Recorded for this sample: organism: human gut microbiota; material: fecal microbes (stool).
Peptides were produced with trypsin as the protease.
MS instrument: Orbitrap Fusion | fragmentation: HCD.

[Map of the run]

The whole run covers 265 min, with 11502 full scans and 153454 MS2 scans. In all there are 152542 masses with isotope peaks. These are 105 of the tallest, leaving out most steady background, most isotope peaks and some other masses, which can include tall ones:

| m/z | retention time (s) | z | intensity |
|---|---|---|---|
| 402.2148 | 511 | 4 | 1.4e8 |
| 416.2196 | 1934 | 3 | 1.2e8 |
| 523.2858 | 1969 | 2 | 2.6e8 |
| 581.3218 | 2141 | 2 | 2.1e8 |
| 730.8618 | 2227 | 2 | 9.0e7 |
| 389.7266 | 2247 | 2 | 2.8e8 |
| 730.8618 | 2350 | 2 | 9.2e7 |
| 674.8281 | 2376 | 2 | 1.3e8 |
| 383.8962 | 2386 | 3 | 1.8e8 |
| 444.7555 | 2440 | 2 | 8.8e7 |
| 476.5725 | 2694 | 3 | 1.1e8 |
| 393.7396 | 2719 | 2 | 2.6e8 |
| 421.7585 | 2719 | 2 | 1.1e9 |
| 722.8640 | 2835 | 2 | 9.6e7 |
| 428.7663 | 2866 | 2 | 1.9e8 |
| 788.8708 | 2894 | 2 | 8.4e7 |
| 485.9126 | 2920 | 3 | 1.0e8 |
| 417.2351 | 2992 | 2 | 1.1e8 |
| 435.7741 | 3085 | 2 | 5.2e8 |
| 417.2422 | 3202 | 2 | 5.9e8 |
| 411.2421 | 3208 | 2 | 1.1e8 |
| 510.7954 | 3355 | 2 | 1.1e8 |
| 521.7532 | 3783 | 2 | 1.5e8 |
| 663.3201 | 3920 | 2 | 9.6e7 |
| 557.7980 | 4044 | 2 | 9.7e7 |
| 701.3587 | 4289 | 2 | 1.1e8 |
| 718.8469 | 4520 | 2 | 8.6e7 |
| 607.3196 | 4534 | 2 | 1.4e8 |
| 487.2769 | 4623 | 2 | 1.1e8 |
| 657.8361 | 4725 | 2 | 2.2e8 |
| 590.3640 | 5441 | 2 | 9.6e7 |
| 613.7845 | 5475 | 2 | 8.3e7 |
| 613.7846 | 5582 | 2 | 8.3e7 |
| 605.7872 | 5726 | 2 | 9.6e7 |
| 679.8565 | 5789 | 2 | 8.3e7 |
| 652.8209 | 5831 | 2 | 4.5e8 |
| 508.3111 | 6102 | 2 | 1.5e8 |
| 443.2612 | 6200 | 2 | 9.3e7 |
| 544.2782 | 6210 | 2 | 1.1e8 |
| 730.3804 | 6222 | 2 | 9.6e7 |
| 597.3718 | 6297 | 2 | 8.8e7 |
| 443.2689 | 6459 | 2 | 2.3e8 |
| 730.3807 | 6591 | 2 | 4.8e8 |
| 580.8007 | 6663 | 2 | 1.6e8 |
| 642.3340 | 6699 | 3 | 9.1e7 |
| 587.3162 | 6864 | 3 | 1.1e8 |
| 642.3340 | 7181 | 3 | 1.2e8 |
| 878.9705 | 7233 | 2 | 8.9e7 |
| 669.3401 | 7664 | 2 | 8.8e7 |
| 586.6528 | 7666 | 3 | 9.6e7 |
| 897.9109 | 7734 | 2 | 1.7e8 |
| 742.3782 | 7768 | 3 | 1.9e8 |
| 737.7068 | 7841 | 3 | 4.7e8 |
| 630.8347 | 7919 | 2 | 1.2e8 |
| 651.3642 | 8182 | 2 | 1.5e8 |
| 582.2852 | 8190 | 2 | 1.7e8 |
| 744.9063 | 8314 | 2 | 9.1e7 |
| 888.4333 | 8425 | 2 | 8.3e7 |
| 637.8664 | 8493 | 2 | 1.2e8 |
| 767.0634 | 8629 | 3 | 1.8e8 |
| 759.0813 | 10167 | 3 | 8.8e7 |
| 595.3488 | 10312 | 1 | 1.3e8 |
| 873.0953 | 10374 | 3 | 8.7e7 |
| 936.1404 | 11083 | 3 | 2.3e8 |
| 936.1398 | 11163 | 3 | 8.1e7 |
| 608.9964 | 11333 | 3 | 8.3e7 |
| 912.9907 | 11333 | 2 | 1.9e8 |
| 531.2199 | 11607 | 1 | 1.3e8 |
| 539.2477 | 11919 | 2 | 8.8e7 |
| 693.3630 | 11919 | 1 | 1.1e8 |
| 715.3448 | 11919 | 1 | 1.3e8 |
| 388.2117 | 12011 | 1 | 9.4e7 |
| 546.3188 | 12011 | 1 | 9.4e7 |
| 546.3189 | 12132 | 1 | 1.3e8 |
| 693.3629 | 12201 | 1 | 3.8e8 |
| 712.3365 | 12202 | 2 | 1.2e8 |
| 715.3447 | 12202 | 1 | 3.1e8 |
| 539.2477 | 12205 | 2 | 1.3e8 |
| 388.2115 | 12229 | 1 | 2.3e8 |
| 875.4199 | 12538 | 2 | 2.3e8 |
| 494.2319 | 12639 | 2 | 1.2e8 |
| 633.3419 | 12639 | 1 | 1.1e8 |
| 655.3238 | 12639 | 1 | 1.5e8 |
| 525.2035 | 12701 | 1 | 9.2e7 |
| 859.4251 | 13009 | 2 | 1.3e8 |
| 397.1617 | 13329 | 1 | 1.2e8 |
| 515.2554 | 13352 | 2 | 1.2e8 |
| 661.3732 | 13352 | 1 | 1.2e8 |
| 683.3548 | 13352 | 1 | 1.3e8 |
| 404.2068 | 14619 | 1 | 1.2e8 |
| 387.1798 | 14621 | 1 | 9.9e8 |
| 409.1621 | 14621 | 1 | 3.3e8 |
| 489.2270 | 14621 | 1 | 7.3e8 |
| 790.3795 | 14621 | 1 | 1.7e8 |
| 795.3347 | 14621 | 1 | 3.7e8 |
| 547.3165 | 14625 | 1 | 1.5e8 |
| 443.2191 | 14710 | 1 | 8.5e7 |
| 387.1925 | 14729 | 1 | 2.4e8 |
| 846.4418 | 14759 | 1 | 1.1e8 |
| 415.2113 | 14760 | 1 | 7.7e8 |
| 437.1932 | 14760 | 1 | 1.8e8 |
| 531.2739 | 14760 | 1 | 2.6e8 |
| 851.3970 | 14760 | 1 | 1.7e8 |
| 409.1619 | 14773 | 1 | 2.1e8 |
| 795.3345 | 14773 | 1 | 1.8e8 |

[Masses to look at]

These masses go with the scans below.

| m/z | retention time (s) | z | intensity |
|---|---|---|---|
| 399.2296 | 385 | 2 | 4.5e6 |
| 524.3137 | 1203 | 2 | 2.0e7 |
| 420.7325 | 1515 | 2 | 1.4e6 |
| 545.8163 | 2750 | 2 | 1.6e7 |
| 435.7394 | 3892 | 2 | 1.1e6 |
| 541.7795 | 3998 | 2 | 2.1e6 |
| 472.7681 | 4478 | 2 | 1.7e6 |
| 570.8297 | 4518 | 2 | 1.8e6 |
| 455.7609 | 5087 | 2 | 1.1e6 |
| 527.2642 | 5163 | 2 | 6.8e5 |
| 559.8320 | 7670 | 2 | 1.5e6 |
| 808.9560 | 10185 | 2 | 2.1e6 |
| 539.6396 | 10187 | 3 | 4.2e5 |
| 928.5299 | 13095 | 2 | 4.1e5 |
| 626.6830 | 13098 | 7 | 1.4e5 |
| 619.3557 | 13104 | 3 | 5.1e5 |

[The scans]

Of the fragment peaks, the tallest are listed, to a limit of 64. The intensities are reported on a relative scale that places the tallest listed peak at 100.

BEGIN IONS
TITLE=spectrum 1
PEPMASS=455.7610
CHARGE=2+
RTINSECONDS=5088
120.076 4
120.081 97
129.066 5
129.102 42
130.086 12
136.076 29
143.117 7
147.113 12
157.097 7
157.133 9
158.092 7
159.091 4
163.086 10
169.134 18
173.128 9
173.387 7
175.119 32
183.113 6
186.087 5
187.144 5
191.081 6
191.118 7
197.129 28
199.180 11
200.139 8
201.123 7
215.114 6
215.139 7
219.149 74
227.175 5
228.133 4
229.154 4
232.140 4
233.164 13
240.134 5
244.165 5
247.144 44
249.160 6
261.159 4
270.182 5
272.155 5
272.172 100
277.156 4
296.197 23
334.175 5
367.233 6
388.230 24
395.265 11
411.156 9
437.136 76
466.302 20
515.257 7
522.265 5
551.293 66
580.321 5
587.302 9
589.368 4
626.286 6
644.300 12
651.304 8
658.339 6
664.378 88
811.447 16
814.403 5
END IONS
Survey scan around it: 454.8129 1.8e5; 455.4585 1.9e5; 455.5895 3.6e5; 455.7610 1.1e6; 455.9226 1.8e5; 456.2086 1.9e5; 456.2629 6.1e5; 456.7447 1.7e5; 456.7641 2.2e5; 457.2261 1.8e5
Matches:
  VFLYGVGR	uncertain
  VFIYGVGR	uncertain
What each peak is, assuming the first: 120.081: imm. F; 129.102: int GV-CO; 136.076: imm. Y; 157.097: int GV; 158.092: y(1)-NH3; 175.119: y(1); 215.114: y(2)-NH3; 219.149: a(2); 232.140: y(2); 233.164: int FL-CO; 247.144: b(2); 249.160: int LY-CO; 261.159: int FL; 277.156: int LY; 334.175: int LYG; 388.230: y(4); 551.293: y(5); 664.378: y(6); 811.447: y(7)

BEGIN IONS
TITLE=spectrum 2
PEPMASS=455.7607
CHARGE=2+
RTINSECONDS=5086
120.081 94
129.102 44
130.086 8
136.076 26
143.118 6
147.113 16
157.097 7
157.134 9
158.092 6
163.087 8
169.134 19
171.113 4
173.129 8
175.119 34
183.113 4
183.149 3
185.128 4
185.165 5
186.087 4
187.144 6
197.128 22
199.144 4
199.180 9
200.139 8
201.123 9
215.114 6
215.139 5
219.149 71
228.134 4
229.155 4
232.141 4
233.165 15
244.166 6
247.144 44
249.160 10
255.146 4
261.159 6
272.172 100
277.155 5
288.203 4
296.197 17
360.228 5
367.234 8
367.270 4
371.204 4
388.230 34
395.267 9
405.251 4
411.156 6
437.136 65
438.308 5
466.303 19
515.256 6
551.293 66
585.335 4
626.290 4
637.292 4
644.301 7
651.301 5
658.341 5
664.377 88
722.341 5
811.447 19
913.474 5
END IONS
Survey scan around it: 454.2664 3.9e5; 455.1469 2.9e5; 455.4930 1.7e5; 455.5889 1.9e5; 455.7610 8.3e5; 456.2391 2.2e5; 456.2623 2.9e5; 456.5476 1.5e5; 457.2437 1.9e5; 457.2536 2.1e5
Matches:
  VFLYGVGR	uncertain
  VFIYGVGR	uncertain
What each peak is, assuming the first: 120.081: imm. F; 129.102: int GV-CO; 136.076: imm. Y; 157.097: int GV; 158.092: y(1)-NH3; 175.119: y(1); 215.114: y(2)-NH3; 219.149: a(2); 232.141: y(2); 233.165: int FL-CO; 247.144: b(2); 249.160: int LY-CO; 261.159: int FL; 277.155: int LY; 360.228: b(3); 371.204: y(4)-NH3; 388.230: y(4); 551.293: y(5); 664.377: y(6); 811.447: y(7)

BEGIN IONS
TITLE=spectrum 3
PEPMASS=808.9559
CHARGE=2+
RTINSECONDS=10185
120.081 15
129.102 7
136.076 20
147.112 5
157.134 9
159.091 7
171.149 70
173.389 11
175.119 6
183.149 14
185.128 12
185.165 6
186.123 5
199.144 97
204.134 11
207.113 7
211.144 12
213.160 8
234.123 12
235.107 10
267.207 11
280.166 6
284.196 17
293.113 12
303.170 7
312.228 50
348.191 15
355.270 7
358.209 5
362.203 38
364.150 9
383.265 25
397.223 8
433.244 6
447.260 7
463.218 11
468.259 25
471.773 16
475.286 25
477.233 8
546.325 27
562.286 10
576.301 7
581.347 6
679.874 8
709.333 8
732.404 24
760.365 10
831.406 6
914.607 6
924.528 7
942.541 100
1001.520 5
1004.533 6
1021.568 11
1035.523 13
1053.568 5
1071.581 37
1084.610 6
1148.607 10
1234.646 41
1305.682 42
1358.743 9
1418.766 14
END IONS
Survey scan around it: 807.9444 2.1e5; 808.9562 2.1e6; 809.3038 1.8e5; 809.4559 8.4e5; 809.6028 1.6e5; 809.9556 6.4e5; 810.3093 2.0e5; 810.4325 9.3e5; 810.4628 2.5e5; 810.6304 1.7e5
Matches:
  VVIAYEPIWAIGTGK	secure
What each peak is: 129.102: y(1)-H2O; 136.076: imm. Y; 147.112: y(1); 157.134: int IA-CO; 159.091: imm. W; 171.149: a(2); 183.149: int PI-CO; 185.128: int IA; 185.165: int VI-CO; 186.123: y(2)-H2O; 199.144: b(2); 204.134: y(2); 207.113: int AY-CO; 211.144: int PI; 213.160: int VI; 235.107: int AY; 284.196: int VIA; 293.113: int YE; 312.228: b(3); 348.191: int IAY; 355.270: a(4); 362.203: y(4); 364.150: int AYE; 383.265: b(4); 397.223: int PIW; 447.260: int VIAY; 468.259: int PIWA; 471.773: y(9)^2+; 475.286: y(5); 477.233: int IAYE; 546.325: b(5); 581.347: int PIWAI; 732.404: y(7); 924.528: y(9)-H2O; 942.541: y(9); 1053.568: b(9)-H2O; 1071.581: b(9); 1234.646: y(11); 1305.682: y(12); 1418.766: y(13)

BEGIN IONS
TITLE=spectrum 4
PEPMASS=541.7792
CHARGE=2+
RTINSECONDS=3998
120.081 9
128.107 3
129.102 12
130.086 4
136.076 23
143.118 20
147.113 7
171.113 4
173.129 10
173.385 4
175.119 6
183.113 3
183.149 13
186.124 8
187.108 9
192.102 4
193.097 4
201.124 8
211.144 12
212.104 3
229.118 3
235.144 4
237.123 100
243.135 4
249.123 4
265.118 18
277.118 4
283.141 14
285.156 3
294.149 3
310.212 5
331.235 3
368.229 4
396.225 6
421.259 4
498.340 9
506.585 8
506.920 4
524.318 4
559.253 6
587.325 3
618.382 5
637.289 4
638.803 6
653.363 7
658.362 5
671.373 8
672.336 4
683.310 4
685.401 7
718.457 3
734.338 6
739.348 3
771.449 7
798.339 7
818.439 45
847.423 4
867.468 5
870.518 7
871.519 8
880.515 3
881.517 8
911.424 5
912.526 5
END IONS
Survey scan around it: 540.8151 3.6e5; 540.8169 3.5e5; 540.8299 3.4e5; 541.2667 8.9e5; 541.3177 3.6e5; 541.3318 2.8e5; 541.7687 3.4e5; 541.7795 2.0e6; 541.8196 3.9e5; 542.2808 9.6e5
Matches:
  TYFEPNAIK	uncertain
What each peak is: 120.081: imm. F; 129.102: y(1)-H2O; 130.086: y(1)-NH3; 136.076: imm. Y; 147.113: y(1); 212.104: int PN; 237.123: a(2); 249.123: int FE-CO; 265.118: b(2); 277.118: int FE; 283.141: int PNA; 331.235: y(3); 396.225: int PNAI; 653.363: y(6)-H2O; 671.373: y(6); 818.439: y(7)

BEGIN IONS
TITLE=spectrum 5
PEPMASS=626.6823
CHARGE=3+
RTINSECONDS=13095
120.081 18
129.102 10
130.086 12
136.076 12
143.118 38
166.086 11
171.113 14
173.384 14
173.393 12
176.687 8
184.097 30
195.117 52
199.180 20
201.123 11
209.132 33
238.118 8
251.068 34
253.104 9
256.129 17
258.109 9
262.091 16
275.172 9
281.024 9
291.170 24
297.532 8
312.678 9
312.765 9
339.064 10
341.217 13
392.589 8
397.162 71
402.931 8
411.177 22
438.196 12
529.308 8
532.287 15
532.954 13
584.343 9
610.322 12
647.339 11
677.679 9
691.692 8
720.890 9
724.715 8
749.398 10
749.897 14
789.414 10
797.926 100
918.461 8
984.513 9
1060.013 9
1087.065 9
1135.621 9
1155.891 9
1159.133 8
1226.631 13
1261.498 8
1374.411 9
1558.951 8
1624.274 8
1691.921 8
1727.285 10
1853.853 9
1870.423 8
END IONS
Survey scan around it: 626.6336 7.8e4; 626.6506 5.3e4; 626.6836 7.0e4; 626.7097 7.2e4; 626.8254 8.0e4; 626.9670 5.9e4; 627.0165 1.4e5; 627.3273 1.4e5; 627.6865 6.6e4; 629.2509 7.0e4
Matches:
  GIIPGTILEFLEGQLQK, carrying a sodium ion in place of a proton (+21.982 Da) at an undetermined site	uncertain
What each peak is: 120.081: imm. F; 129.102: y(1)-H2O; 130.086: y(1)-NH3; 143.118: a(2); 171.113: b(2); 238.118: int PGT-H2O; 256.129: int PGT; 275.172: y(2); 532.287: y(14)^3+; 720.890: y(12)^2+; 749.398: y(13)^2+; 749.897: y(13)^2+ isotope; 789.414: y(14)-NH3^2+; 797.926: y(14)^2+; 984.513: y(8); 1226.631: y(10)

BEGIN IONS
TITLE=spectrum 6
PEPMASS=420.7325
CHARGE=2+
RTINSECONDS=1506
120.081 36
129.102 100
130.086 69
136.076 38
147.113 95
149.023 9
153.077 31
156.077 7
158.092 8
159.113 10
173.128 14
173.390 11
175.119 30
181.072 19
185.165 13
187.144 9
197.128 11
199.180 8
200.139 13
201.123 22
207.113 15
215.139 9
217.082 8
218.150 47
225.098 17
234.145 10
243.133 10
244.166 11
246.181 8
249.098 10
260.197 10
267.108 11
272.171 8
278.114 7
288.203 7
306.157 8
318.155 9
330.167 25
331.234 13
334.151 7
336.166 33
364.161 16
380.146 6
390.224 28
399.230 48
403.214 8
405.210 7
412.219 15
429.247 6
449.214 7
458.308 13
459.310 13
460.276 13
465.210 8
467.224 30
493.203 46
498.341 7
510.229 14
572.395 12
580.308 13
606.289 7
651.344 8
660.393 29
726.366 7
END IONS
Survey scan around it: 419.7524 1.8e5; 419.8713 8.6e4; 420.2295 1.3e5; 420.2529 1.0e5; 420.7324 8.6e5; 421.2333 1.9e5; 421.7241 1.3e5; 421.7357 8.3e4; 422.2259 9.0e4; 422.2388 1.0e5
Matches:
  [Carbamyl]-HSIEIAK	probable
What each peak is: 129.102: y(1)-H2O; 130.086: y(1)-NH3; 147.113: y(1); 153.077: a(1); 181.072: b(1); 200.139: y(2)-H2O; 201.123: y(2)-NH3; 218.150: y(2); 330.167: int SIE; 331.234: y(3); 412.219: parent-NH3^2+; 460.276: y(4); 510.229: b(4); 660.393: y(6)

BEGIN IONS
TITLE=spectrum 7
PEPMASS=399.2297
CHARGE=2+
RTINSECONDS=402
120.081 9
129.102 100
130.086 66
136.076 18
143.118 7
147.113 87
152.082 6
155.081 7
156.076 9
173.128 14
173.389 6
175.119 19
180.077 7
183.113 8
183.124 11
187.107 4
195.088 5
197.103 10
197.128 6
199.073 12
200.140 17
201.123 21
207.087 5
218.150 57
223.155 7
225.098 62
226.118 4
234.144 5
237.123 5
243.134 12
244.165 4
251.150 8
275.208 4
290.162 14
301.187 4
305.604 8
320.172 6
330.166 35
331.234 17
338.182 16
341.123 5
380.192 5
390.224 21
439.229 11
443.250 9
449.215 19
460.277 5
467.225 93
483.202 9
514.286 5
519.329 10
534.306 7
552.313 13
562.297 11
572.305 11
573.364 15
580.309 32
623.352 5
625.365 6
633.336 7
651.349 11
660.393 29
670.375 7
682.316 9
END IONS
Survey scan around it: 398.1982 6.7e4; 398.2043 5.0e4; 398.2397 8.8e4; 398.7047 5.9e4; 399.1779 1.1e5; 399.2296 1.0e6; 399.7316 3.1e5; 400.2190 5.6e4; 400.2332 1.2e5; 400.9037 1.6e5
Compared with scan 6, this peptide measures about 43.01 Da lighter. Recurring here: scan 6's y(1), y(2), y(3), y(4) and y(6). Moved by the same mass: that scan's b(4) to 467.225.
Matches:
  HSIEIAK	secure
What each peak is: 129.102: y(1)-H2O; 130.086: y(1)-NH3; 147.113: y(1); 197.103: a(2); 200.140: y(2)-H2O; 201.123: y(2)-NH3; 207.087: b(2)-H2O; 218.150: y(2); 225.098: b(2); 243.134: int IE; 320.172: b(3)-H2O; 330.166: int SIE; 331.234: y(3); 338.182: b(3); 390.224: parent-H2O^2+; 439.229: a(4); 443.250: y(4)-NH3; 449.215: b(4)-H2O; 460.277: y(4); 467.225: b(4); 552.313: a(5); 562.297: b(5)-H2O; 573.364: y(5); 580.309: b(5); 623.352: a(6); 633.336: b(6)-H2O; 651.349: b(6); 660.393: y(6)

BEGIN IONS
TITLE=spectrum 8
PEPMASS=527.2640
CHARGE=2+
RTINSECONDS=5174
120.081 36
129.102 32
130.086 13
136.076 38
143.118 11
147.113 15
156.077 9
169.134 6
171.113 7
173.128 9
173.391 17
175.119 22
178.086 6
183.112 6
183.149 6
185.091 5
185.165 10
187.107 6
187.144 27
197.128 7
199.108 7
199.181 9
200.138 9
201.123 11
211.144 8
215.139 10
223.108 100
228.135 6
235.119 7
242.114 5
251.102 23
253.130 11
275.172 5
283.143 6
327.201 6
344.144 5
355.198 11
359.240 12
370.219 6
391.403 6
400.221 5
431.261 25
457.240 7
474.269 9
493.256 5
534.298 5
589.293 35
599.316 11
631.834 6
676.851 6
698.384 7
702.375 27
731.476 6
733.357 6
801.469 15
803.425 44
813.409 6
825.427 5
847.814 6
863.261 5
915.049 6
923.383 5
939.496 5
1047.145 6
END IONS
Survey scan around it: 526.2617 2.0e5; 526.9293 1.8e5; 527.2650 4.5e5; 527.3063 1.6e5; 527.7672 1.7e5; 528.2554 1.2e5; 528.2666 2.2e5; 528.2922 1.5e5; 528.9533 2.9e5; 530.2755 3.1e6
Matches:
  SYTLDDLAR	secure
What each peak is: 136.076: imm. Y; 175.119: y(1); 223.108: a(2); 251.102: b(2); 344.144: int LDD; 359.240: y(3); 457.240: y(4)-NH3; 474.269: y(4); 589.293: y(5); 702.375: y(6); 803.425: y(7)

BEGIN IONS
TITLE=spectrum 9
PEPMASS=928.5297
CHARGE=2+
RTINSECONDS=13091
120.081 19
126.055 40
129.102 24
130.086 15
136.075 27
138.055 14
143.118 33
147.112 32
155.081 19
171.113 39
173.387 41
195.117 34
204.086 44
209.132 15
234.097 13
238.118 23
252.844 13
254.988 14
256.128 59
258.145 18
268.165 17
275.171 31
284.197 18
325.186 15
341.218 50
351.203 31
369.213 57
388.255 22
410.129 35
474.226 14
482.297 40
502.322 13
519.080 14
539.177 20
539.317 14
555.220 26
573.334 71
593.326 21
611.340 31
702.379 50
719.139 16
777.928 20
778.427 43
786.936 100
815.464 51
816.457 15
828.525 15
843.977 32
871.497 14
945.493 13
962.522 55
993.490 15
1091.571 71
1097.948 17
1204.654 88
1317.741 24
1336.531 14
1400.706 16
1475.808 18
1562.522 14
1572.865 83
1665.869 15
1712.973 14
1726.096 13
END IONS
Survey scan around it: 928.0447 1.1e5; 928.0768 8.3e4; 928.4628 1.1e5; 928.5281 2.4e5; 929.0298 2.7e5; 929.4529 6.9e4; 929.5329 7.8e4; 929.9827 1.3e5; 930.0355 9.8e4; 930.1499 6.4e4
Matches:
  GIIPGTILEFLEGQLQK	secure
What each peak is: 120.081: imm. F; 129.102: y(1)-H2O; 130.086: y(1)-NH3; 143.118: a(2); 147.112: y(1); 155.081: int PG; 171.113: b(2); 238.118: int PGT-H2O; 256.128: int PGT; 258.145: y(2)-NH3; 268.165: int IPG; 275.171: y(2); 284.197: b(3); 369.213: int IPGT; 388.255: y(3); 482.297: int PGTIL; 539.317: b(6); 573.334: y(5); 611.340: int PGTILE; 702.379: y(6); 777.928: y(14)-H2O^2+; 778.427: y(14)-NH3^2+; 786.936: y(14)^2+; 815.464: y(7); 962.522: y(8); 1091.571: y(9); 1204.654: y(10); 1317.741: y(11); 1475.808: y(13); 1572.865: y(14)

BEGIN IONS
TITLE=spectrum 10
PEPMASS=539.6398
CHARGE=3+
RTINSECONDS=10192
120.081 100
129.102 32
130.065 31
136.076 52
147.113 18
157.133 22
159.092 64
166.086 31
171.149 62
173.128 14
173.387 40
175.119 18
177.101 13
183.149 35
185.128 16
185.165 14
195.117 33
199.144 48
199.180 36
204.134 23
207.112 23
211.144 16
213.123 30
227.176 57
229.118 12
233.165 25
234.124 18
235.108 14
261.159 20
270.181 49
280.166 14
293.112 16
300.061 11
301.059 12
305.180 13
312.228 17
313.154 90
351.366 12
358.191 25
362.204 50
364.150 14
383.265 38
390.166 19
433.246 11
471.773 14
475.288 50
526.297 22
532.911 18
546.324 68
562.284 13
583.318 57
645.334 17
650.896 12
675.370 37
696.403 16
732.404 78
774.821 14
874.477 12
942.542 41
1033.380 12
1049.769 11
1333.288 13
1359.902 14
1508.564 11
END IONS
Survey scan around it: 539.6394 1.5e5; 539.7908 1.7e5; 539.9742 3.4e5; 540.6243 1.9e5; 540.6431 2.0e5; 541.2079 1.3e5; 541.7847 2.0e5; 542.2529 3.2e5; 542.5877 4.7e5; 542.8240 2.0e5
The same neutral mass as scan 3, at another charge and at about the same time. The peaks in common include that scan's b(5), y(1), y(2), y(4), y(5), y(7), y(9) and y(9)^2+.
Matches:
  VVIAYEPIWAIGTGK	secure
What each peak is: 129.102: y(1)-H2O; 136.076: imm. Y; 147.113: y(1); 159.092: imm. W; 171.149: a(2); 199.144: b(2); 204.134: y(2); 305.180: y(3); 312.228: b(3); 358.191: y(7)-NH3^2+; 362.204: y(4); 364.150: int AYE; 383.265: b(4); 390.166: int YEP; 471.773: y(9)^2+; 475.288: y(5); 546.324: b(5); 675.370: b(6); 732.404: y(7); 942.542: y(9)

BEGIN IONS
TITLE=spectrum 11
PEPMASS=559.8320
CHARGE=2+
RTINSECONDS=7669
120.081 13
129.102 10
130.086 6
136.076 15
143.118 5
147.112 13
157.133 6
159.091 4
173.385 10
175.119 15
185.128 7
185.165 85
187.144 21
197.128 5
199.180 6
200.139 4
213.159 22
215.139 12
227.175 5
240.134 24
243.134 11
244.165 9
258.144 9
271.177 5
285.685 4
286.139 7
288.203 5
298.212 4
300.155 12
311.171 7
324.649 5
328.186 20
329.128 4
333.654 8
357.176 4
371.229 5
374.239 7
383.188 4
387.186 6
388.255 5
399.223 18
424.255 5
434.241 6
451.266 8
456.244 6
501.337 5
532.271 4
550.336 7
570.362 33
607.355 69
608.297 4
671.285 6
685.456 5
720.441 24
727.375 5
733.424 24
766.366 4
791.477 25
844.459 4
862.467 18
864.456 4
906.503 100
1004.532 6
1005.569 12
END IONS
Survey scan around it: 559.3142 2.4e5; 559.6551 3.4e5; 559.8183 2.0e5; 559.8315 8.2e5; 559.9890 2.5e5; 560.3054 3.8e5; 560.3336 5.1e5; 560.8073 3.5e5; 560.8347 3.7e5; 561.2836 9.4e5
Matches:
  LVDAIGVYLR	probable
What each peak is: 136.076: imm. Y; 157.133: int AI-CO; 175.119: y(1); 185.128: int AI; 185.165: a(2); 213.159: b(2); 271.177: y(2)-NH3; 286.139: int VDA; 288.203: y(2); 300.155: int DAI; 328.186: b(3); 357.176: int DAIG; 371.229: a(4); 399.223: b(4); 434.241: y(3)-NH3; 451.266: y(3); 550.336: y(4); 607.355: y(5); 720.441: y(6); 791.477: y(7); 906.503: y(8); 1005.569: y(9)

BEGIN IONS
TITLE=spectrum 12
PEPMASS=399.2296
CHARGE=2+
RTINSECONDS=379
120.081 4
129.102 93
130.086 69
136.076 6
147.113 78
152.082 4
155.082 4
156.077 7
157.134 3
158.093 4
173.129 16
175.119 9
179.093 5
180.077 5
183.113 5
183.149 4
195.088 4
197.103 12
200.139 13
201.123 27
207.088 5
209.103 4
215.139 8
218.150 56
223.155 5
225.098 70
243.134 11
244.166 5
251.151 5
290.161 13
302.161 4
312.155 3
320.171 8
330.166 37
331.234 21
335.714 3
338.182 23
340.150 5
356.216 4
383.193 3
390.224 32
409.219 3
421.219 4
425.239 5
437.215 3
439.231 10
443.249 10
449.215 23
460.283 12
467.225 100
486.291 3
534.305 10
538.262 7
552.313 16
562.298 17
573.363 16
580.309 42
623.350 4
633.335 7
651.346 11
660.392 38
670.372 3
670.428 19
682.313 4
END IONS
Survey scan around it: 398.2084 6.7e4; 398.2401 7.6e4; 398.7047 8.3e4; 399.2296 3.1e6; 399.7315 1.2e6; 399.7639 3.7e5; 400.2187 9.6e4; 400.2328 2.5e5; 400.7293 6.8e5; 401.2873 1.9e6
The same precursor as scan 7 and at about the same time. Shared peaks include that scan's b(4), b(5), b(6), y(1), y(2), y(3), y(5) and y(6).
Matches:
  HSIEIAK	secure
What each peak is: 129.102: y(1)-H2O; 130.086: y(1)-NH3; 147.113: y(1); 197.103: a(2); 200.139: y(2)-H2O; 201.123: y(2)-NH3; 207.088: b(2)-H2O; 215.139: int IE-CO; 218.150: y(2); 225.098: b(2); 243.134: int IE; 312.155: int SIE-H2O; 320.171: b(3)-H2O; 330.166: int SIE; 331.234: y(3); 338.182: b(3); 356.216: int IEI; 390.224: parent-H2O^2+; 439.231: a(4); 443.249: y(4)-NH3; 449.215: b(4)-H2O; 467.225: b(4); 552.313: a(5); 562.298: b(5)-H2O; 573.363: y(5); 580.309: b(5); 623.350: a(6); 633.335: b(6)-H2O; 651.346: b(6); 660.392: y(6)

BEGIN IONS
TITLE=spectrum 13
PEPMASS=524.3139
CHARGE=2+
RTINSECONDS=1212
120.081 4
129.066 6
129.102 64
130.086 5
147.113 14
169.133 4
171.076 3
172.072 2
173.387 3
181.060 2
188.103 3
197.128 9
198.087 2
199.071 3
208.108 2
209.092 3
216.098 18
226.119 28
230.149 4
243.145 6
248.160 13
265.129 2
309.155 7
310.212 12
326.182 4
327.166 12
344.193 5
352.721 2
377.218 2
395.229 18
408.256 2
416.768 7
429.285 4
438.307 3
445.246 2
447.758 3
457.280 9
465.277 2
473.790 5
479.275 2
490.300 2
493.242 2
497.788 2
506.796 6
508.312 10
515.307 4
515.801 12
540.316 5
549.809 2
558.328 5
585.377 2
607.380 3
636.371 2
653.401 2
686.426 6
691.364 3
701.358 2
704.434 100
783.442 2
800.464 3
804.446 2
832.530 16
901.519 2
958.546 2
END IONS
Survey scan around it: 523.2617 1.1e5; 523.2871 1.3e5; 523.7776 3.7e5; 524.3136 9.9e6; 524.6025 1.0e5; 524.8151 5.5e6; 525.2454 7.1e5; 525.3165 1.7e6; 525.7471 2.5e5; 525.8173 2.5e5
Matches:
  TNKPVIFTK	secure
What each peak is: 120.081: imm. F; 129.102: y(1)-H2O; 130.086: y(1)-NH3; 147.113: y(1); 169.133: int PV-CO; 188.103: a(2); 197.128: int PV; 198.087: b(2)-H2O; 199.071: b(2)-NH3; 216.098: b(2); 230.149: y(2)-H2O; 243.145: int NK; 248.160: y(2); 310.212: int PVI; 326.182: b(3)-H2O; 327.166: b(3)-NH3; 344.193: b(3); 352.721: y(6)^2+; 377.218: y(3)-H2O; 395.229: y(3); 408.256: y(7)-NH3^2+; 416.768: y(7)^2+; 438.307: int KPVI; 457.280: int PVIF; 465.277: y(8)-NH3^2+; 473.790: y(8)^2+; 490.300: y(4)-H2O; 508.312: y(4); 515.307: parent-H2O^2+; 515.801: parent-NH3^2+; 540.316: b(5); 558.328: int PVIFT; 607.380: y(5); 636.371: b(6)-NH3; 653.401: b(6); 686.426: y(6)-H2O; 704.434: y(6); 783.442: b(7)-NH3; 800.464: b(7); 832.530: y(7); 901.519: b(8)

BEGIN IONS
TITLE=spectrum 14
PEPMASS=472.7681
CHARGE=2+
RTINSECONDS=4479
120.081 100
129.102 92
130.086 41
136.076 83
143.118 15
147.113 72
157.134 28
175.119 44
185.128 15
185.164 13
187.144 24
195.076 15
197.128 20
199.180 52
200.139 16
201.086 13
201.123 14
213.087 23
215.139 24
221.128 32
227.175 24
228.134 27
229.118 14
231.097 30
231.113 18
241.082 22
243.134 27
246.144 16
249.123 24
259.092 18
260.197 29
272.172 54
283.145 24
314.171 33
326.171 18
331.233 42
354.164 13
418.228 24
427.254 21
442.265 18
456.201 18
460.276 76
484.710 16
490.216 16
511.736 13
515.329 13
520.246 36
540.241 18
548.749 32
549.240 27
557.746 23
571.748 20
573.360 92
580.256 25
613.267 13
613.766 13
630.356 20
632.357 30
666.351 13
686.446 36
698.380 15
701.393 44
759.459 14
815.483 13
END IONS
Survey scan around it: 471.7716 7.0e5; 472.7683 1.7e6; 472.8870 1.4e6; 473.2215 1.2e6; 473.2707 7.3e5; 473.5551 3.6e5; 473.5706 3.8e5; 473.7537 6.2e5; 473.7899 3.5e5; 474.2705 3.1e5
Matches:
  EEIIEAIK	probable
What each peak is: 129.102: y(1)-H2O; 130.086: y(1)-NH3; 147.113: y(1); 231.097: a(2); 241.082: b(2)-H2O; 259.092: b(2); 260.197: y(2); 314.171: int IEA; 331.233: y(3); 354.164: b(3)-H2O; 427.254: int IIEA; 442.265: y(4)-H2O; 460.276: y(4); 573.360: y(5); 686.446: y(6); 815.483: y(7)

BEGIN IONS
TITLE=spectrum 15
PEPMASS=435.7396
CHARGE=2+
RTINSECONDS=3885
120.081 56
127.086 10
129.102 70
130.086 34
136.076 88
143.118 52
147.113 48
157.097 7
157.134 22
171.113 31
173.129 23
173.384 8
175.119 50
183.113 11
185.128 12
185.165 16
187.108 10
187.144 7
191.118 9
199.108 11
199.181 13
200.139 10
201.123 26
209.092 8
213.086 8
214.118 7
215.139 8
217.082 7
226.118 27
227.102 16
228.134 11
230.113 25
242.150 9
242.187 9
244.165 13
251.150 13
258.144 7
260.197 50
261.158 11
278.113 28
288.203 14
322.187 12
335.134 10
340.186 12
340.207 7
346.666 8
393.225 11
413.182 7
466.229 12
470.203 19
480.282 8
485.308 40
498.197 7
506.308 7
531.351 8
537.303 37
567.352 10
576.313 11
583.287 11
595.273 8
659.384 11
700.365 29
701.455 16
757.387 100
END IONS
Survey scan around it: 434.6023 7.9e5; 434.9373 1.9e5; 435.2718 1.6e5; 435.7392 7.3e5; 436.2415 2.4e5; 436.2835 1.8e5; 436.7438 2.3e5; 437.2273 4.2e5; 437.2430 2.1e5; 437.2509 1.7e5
Matches:
  IGYGGYLK	secure
What each peak is: 129.102: y(1)-H2O; 130.086: y(1)-NH3; 136.076: imm. Y; 143.118: a(2); 147.113: y(1); 171.113: b(2); 242.187: y(2)-H2O; 260.197: y(2); 278.113: int GYG; 335.134: int GYGG; 480.282: y(4); 537.303: y(5); 700.365: y(6); 757.387: y(7)

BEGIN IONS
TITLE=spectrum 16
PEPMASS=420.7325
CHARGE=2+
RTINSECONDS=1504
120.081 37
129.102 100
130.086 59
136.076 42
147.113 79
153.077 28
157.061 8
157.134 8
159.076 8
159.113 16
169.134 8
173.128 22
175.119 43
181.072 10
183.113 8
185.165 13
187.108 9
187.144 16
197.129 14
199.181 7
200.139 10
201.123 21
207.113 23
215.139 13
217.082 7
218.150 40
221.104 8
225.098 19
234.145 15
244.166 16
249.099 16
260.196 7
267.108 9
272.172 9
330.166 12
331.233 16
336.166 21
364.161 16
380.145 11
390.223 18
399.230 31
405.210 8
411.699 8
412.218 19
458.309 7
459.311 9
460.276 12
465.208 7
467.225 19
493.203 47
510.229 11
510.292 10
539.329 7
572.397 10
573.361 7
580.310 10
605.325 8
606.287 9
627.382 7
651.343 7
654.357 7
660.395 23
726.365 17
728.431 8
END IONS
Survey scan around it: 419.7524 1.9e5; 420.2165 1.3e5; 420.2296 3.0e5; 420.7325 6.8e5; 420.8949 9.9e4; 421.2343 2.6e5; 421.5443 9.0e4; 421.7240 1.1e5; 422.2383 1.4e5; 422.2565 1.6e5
The same precursor as scan 6 and at about the same time. Shared peaks include that scan's b(1), b(4), y(1), y(2), y(3), y(4) and y(6).
Matches:
  [Carbamyl]-HSIEIAK	probable
What each peak is: 129.102: y(1)-H2O; 130.086: y(1)-NH3; 147.113: y(1); 153.077: a(1); 181.072: b(1); 200.139: y(2)-H2O; 201.123: y(2)-NH3; 218.150: y(2); 330.166: int SIE; 331.233: y(3); 412.218: parent-NH3^2+; 460.276: y(4); 510.229: b(4); 573.361: y(5); 660.395: y(6)

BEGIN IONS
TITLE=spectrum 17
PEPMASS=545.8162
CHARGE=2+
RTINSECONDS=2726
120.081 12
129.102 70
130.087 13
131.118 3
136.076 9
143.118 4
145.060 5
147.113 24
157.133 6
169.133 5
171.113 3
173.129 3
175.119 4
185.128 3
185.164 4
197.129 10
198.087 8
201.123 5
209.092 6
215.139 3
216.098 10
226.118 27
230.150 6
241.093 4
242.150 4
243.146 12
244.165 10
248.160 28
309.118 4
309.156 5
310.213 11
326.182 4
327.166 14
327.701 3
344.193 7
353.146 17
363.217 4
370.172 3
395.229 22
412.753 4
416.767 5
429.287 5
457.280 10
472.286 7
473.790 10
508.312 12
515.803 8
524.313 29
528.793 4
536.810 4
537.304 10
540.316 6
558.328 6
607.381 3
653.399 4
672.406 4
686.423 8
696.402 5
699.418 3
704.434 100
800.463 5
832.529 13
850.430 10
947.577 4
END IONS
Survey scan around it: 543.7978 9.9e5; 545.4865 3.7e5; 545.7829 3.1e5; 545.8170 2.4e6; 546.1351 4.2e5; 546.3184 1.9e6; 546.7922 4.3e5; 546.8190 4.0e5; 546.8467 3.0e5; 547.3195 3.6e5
Relative to scan 13, this peptide measures about 43.00 Da heavier. Recurring here: that scan's y(2), y(3), y(4), y(5), y(6), y(7), y(7)^2+ and y(8)^2+. Shifted by that mass: that scan's b(6) to 696.402.
Matches:
  [Carbamyl]-TNKPVIFTK	probable
What each peak is: 120.081: imm. F; 129.102: y(1)-H2O; 130.087: y(1)-NH3; 145.060: b(1); 147.113: y(1); 169.133: int PV-CO; 197.129: int PV; 230.150: y(2)-H2O; 241.093: b(2)-H2O; 243.146: int NK; 248.160: y(2); 310.213: int PVI; 370.172: b(3)-NH3; 395.229: y(3); 416.767: y(7)^2+; 457.280: int PVIF; 473.790: y(8)^2+; 508.312: y(4); 536.810: parent-H2O^2+; 537.304: parent-NH3^2+; 558.328: int PVIFT; 607.381: y(5); 686.423: y(6)-H2O; 696.402: b(6); 704.434: y(6); 832.529: y(7)

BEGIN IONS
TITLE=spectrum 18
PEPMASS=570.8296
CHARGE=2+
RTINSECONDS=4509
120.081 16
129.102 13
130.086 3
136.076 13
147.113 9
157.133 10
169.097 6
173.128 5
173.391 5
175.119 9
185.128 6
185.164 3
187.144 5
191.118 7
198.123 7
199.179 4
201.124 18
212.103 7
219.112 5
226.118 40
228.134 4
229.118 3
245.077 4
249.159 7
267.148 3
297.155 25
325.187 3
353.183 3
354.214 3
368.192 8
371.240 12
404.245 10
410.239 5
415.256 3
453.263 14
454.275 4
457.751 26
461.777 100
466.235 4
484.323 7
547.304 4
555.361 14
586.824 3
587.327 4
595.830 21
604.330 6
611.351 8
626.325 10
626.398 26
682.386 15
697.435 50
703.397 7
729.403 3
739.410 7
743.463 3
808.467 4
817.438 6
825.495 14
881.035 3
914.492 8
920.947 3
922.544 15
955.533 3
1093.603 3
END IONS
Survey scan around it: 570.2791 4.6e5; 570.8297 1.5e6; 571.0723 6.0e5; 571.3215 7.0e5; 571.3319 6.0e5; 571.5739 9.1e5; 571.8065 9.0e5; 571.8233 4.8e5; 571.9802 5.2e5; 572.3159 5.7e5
Matches:
  FAPQAAALPVR	secure
What each peak is: 120.081: imm. F; 157.133: int AL-CO; 169.097: int AP; 175.119: y(1); 185.128: int AL; 191.118: a(2); 198.123: int PQ-CO; 219.112: b(2); 226.118: int PQ; 297.155: int APQ; 354.214: y(3)-NH3; 368.192: int APQA; 371.240: y(3); 453.263: y(9)-NH3^2+; 461.777: y(9)^2+; 484.323: y(4); 555.361: y(5); 626.398: y(6); 697.435: y(7); 808.467: y(8)-NH3; 825.495: y(8); 922.544: y(9)

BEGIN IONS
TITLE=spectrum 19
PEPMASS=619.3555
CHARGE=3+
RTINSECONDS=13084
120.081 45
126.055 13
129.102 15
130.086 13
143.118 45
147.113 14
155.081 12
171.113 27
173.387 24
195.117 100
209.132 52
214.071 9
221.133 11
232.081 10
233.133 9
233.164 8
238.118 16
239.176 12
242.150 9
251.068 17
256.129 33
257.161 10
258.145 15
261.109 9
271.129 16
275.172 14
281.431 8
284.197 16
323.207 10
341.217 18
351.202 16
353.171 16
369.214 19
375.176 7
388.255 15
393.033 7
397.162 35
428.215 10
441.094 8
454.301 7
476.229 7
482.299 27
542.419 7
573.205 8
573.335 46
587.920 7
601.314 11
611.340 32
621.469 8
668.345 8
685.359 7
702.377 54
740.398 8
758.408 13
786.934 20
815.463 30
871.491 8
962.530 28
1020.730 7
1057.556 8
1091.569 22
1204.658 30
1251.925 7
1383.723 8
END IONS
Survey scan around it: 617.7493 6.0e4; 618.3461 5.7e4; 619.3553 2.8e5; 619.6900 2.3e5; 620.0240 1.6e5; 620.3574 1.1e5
Same neutral mass as scan 9, at another charge and at about the same time. The peaks in common include scan 9's y(3), y(5), y(6), y(7), y(8), y(9), y(10) and y(14)^2+.
Matches:
  GIIPGTILEFLEGQLQK	secure
What each peak is: 120.081: imm. F; 129.102: y(1)-H2O; 130.086: y(1)-NH3; 143.118: a(2); 147.113: y(1); 171.113: b(2); 238.118: int PGT-H2O; 256.129: int PGT; 257.161: y(2)-H2O; 258.145: y(2)-NH3; 275.172: y(2); 284.197: b(3); 369.214: int IPGT; 388.255: y(3); 428.215: int LEGQ; 482.299: int PGTIL; 573.335: y(5); 611.340: int PGTILE; 702.377: y(6); 786.934: y(14)^2+; 815.463: y(7); 962.530: y(8); 1091.569: y(9); 1204.658: y(10)

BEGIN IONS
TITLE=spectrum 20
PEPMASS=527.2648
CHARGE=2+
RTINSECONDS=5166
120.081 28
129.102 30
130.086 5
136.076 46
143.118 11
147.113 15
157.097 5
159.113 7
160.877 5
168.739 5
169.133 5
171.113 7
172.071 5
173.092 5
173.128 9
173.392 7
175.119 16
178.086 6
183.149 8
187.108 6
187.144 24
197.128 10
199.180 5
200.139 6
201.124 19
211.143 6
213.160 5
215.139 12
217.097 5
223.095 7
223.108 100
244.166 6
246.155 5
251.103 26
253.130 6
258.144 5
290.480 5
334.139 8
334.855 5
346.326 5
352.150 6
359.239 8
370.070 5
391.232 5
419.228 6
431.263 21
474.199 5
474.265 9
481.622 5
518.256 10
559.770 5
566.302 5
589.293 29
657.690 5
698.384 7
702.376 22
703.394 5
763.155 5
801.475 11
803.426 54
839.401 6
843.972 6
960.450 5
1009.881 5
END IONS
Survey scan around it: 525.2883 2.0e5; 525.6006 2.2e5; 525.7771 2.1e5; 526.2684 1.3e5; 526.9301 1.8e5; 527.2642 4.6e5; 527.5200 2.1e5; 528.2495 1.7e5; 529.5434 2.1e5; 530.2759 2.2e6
Same precursor as scan 8 and at about the same time. Shared peaks include that scan's b(2), y(1), y(3), y(4), y(5), y(6) and y(7).
Matches:
  SYTLDDLAR	secure
What each peak is: 136.076: imm. Y; 175.119: y(1); 187.144: int TL-CO; 197.128: int TL-H2O; 215.139: int TL; 223.108: a(2); 246.155: y(2); 251.103: b(2); 334.139: b(3)-H2O; 352.150: b(3); 359.239: y(3); 474.265: y(4); 518.256: parent-H2O^2+; 589.293: y(5); 702.376: y(6); 803.426: y(7)

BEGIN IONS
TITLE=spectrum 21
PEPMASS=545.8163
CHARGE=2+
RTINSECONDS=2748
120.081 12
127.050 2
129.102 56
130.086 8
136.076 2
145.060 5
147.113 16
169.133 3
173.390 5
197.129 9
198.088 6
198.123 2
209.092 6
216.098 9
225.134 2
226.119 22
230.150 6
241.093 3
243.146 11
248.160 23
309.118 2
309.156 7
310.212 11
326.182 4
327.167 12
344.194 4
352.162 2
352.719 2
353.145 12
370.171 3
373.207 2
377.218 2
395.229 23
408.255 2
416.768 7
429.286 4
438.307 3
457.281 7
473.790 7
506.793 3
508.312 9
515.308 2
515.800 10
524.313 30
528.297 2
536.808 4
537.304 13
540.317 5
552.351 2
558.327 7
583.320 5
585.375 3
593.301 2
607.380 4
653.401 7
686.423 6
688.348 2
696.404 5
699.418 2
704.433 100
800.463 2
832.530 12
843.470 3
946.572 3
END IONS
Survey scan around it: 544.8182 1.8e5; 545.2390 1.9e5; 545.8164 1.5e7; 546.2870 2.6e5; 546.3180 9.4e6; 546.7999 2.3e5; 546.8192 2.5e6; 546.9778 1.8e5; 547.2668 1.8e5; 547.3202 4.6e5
Same precursor as scan 17 and at about the same time. Recurring here: that scan's y(2), y(3), y(4), y(5), y(6), y(7), y(7)^2+ and y(8)^2+.
Matches:
  [Carbamyl]-TNKPVIFTK	probable
What each peak is: 120.081: imm. F; 129.102: y(1)-H2O; 130.086: y(1)-NH3; 145.060: b(1); 147.113: y(1); 169.133: int PV-CO; 197.129: int PV; 230.150: y(2)-H2O; 241.093: b(2)-H2O; 243.146: int NK; 248.160: y(2); 310.212: int PVI; 352.719: y(6)^2+; 370.171: b(3)-NH3; 377.218: y(3)-H2O; 395.229: y(3); 408.255: y(7)-NH3^2+; 416.768: y(7)^2+; 438.307: int KPVI; 457.281: int PVIF; 473.790: y(8)^2+; 508.312: y(4); 536.808: parent-H2O^2+; 537.304: parent-NH3^2+; 558.327: int PVIFT; 583.320: b(5); 607.380: y(5); 686.423: y(6)-H2O; 696.404: b(6); 704.433: y(6); 832.530: y(7); 843.470: b(7); 946.572: y(8)

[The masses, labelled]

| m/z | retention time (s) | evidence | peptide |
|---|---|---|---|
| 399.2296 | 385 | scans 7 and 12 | HSIEIAK |
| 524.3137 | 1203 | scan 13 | TNKPVIFTK |
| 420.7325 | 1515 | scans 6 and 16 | [Carbamyl]-HSIEIAK |
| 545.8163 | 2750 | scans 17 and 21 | [Carbamyl]-TNKPVIFTK |
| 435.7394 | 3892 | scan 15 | IGYGGYLK |
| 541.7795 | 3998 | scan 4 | TYFEPNAIK (uncertain) |
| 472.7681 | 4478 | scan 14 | EEIIEAIK |
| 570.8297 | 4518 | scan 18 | FAPQAAALPVR |
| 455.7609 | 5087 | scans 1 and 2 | VFLYGVGR (I or L uncertain) |
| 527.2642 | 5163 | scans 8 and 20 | SYTLDDLAR |
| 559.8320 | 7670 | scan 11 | LVDAIGVYLR |
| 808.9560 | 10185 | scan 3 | VVIAYEPIWAIGTGK |
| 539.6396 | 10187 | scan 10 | VVIAYEPIWAIGTGK |
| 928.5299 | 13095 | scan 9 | GIIPGTILEFLEGQLQK |
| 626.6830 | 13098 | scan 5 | GIIPGTILEFLEGQLQK + a sodium ion in place of a proton (+21.982 Da) (site open) (only a guess) |
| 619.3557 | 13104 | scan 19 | GIIPGTILEFLEGQLQK |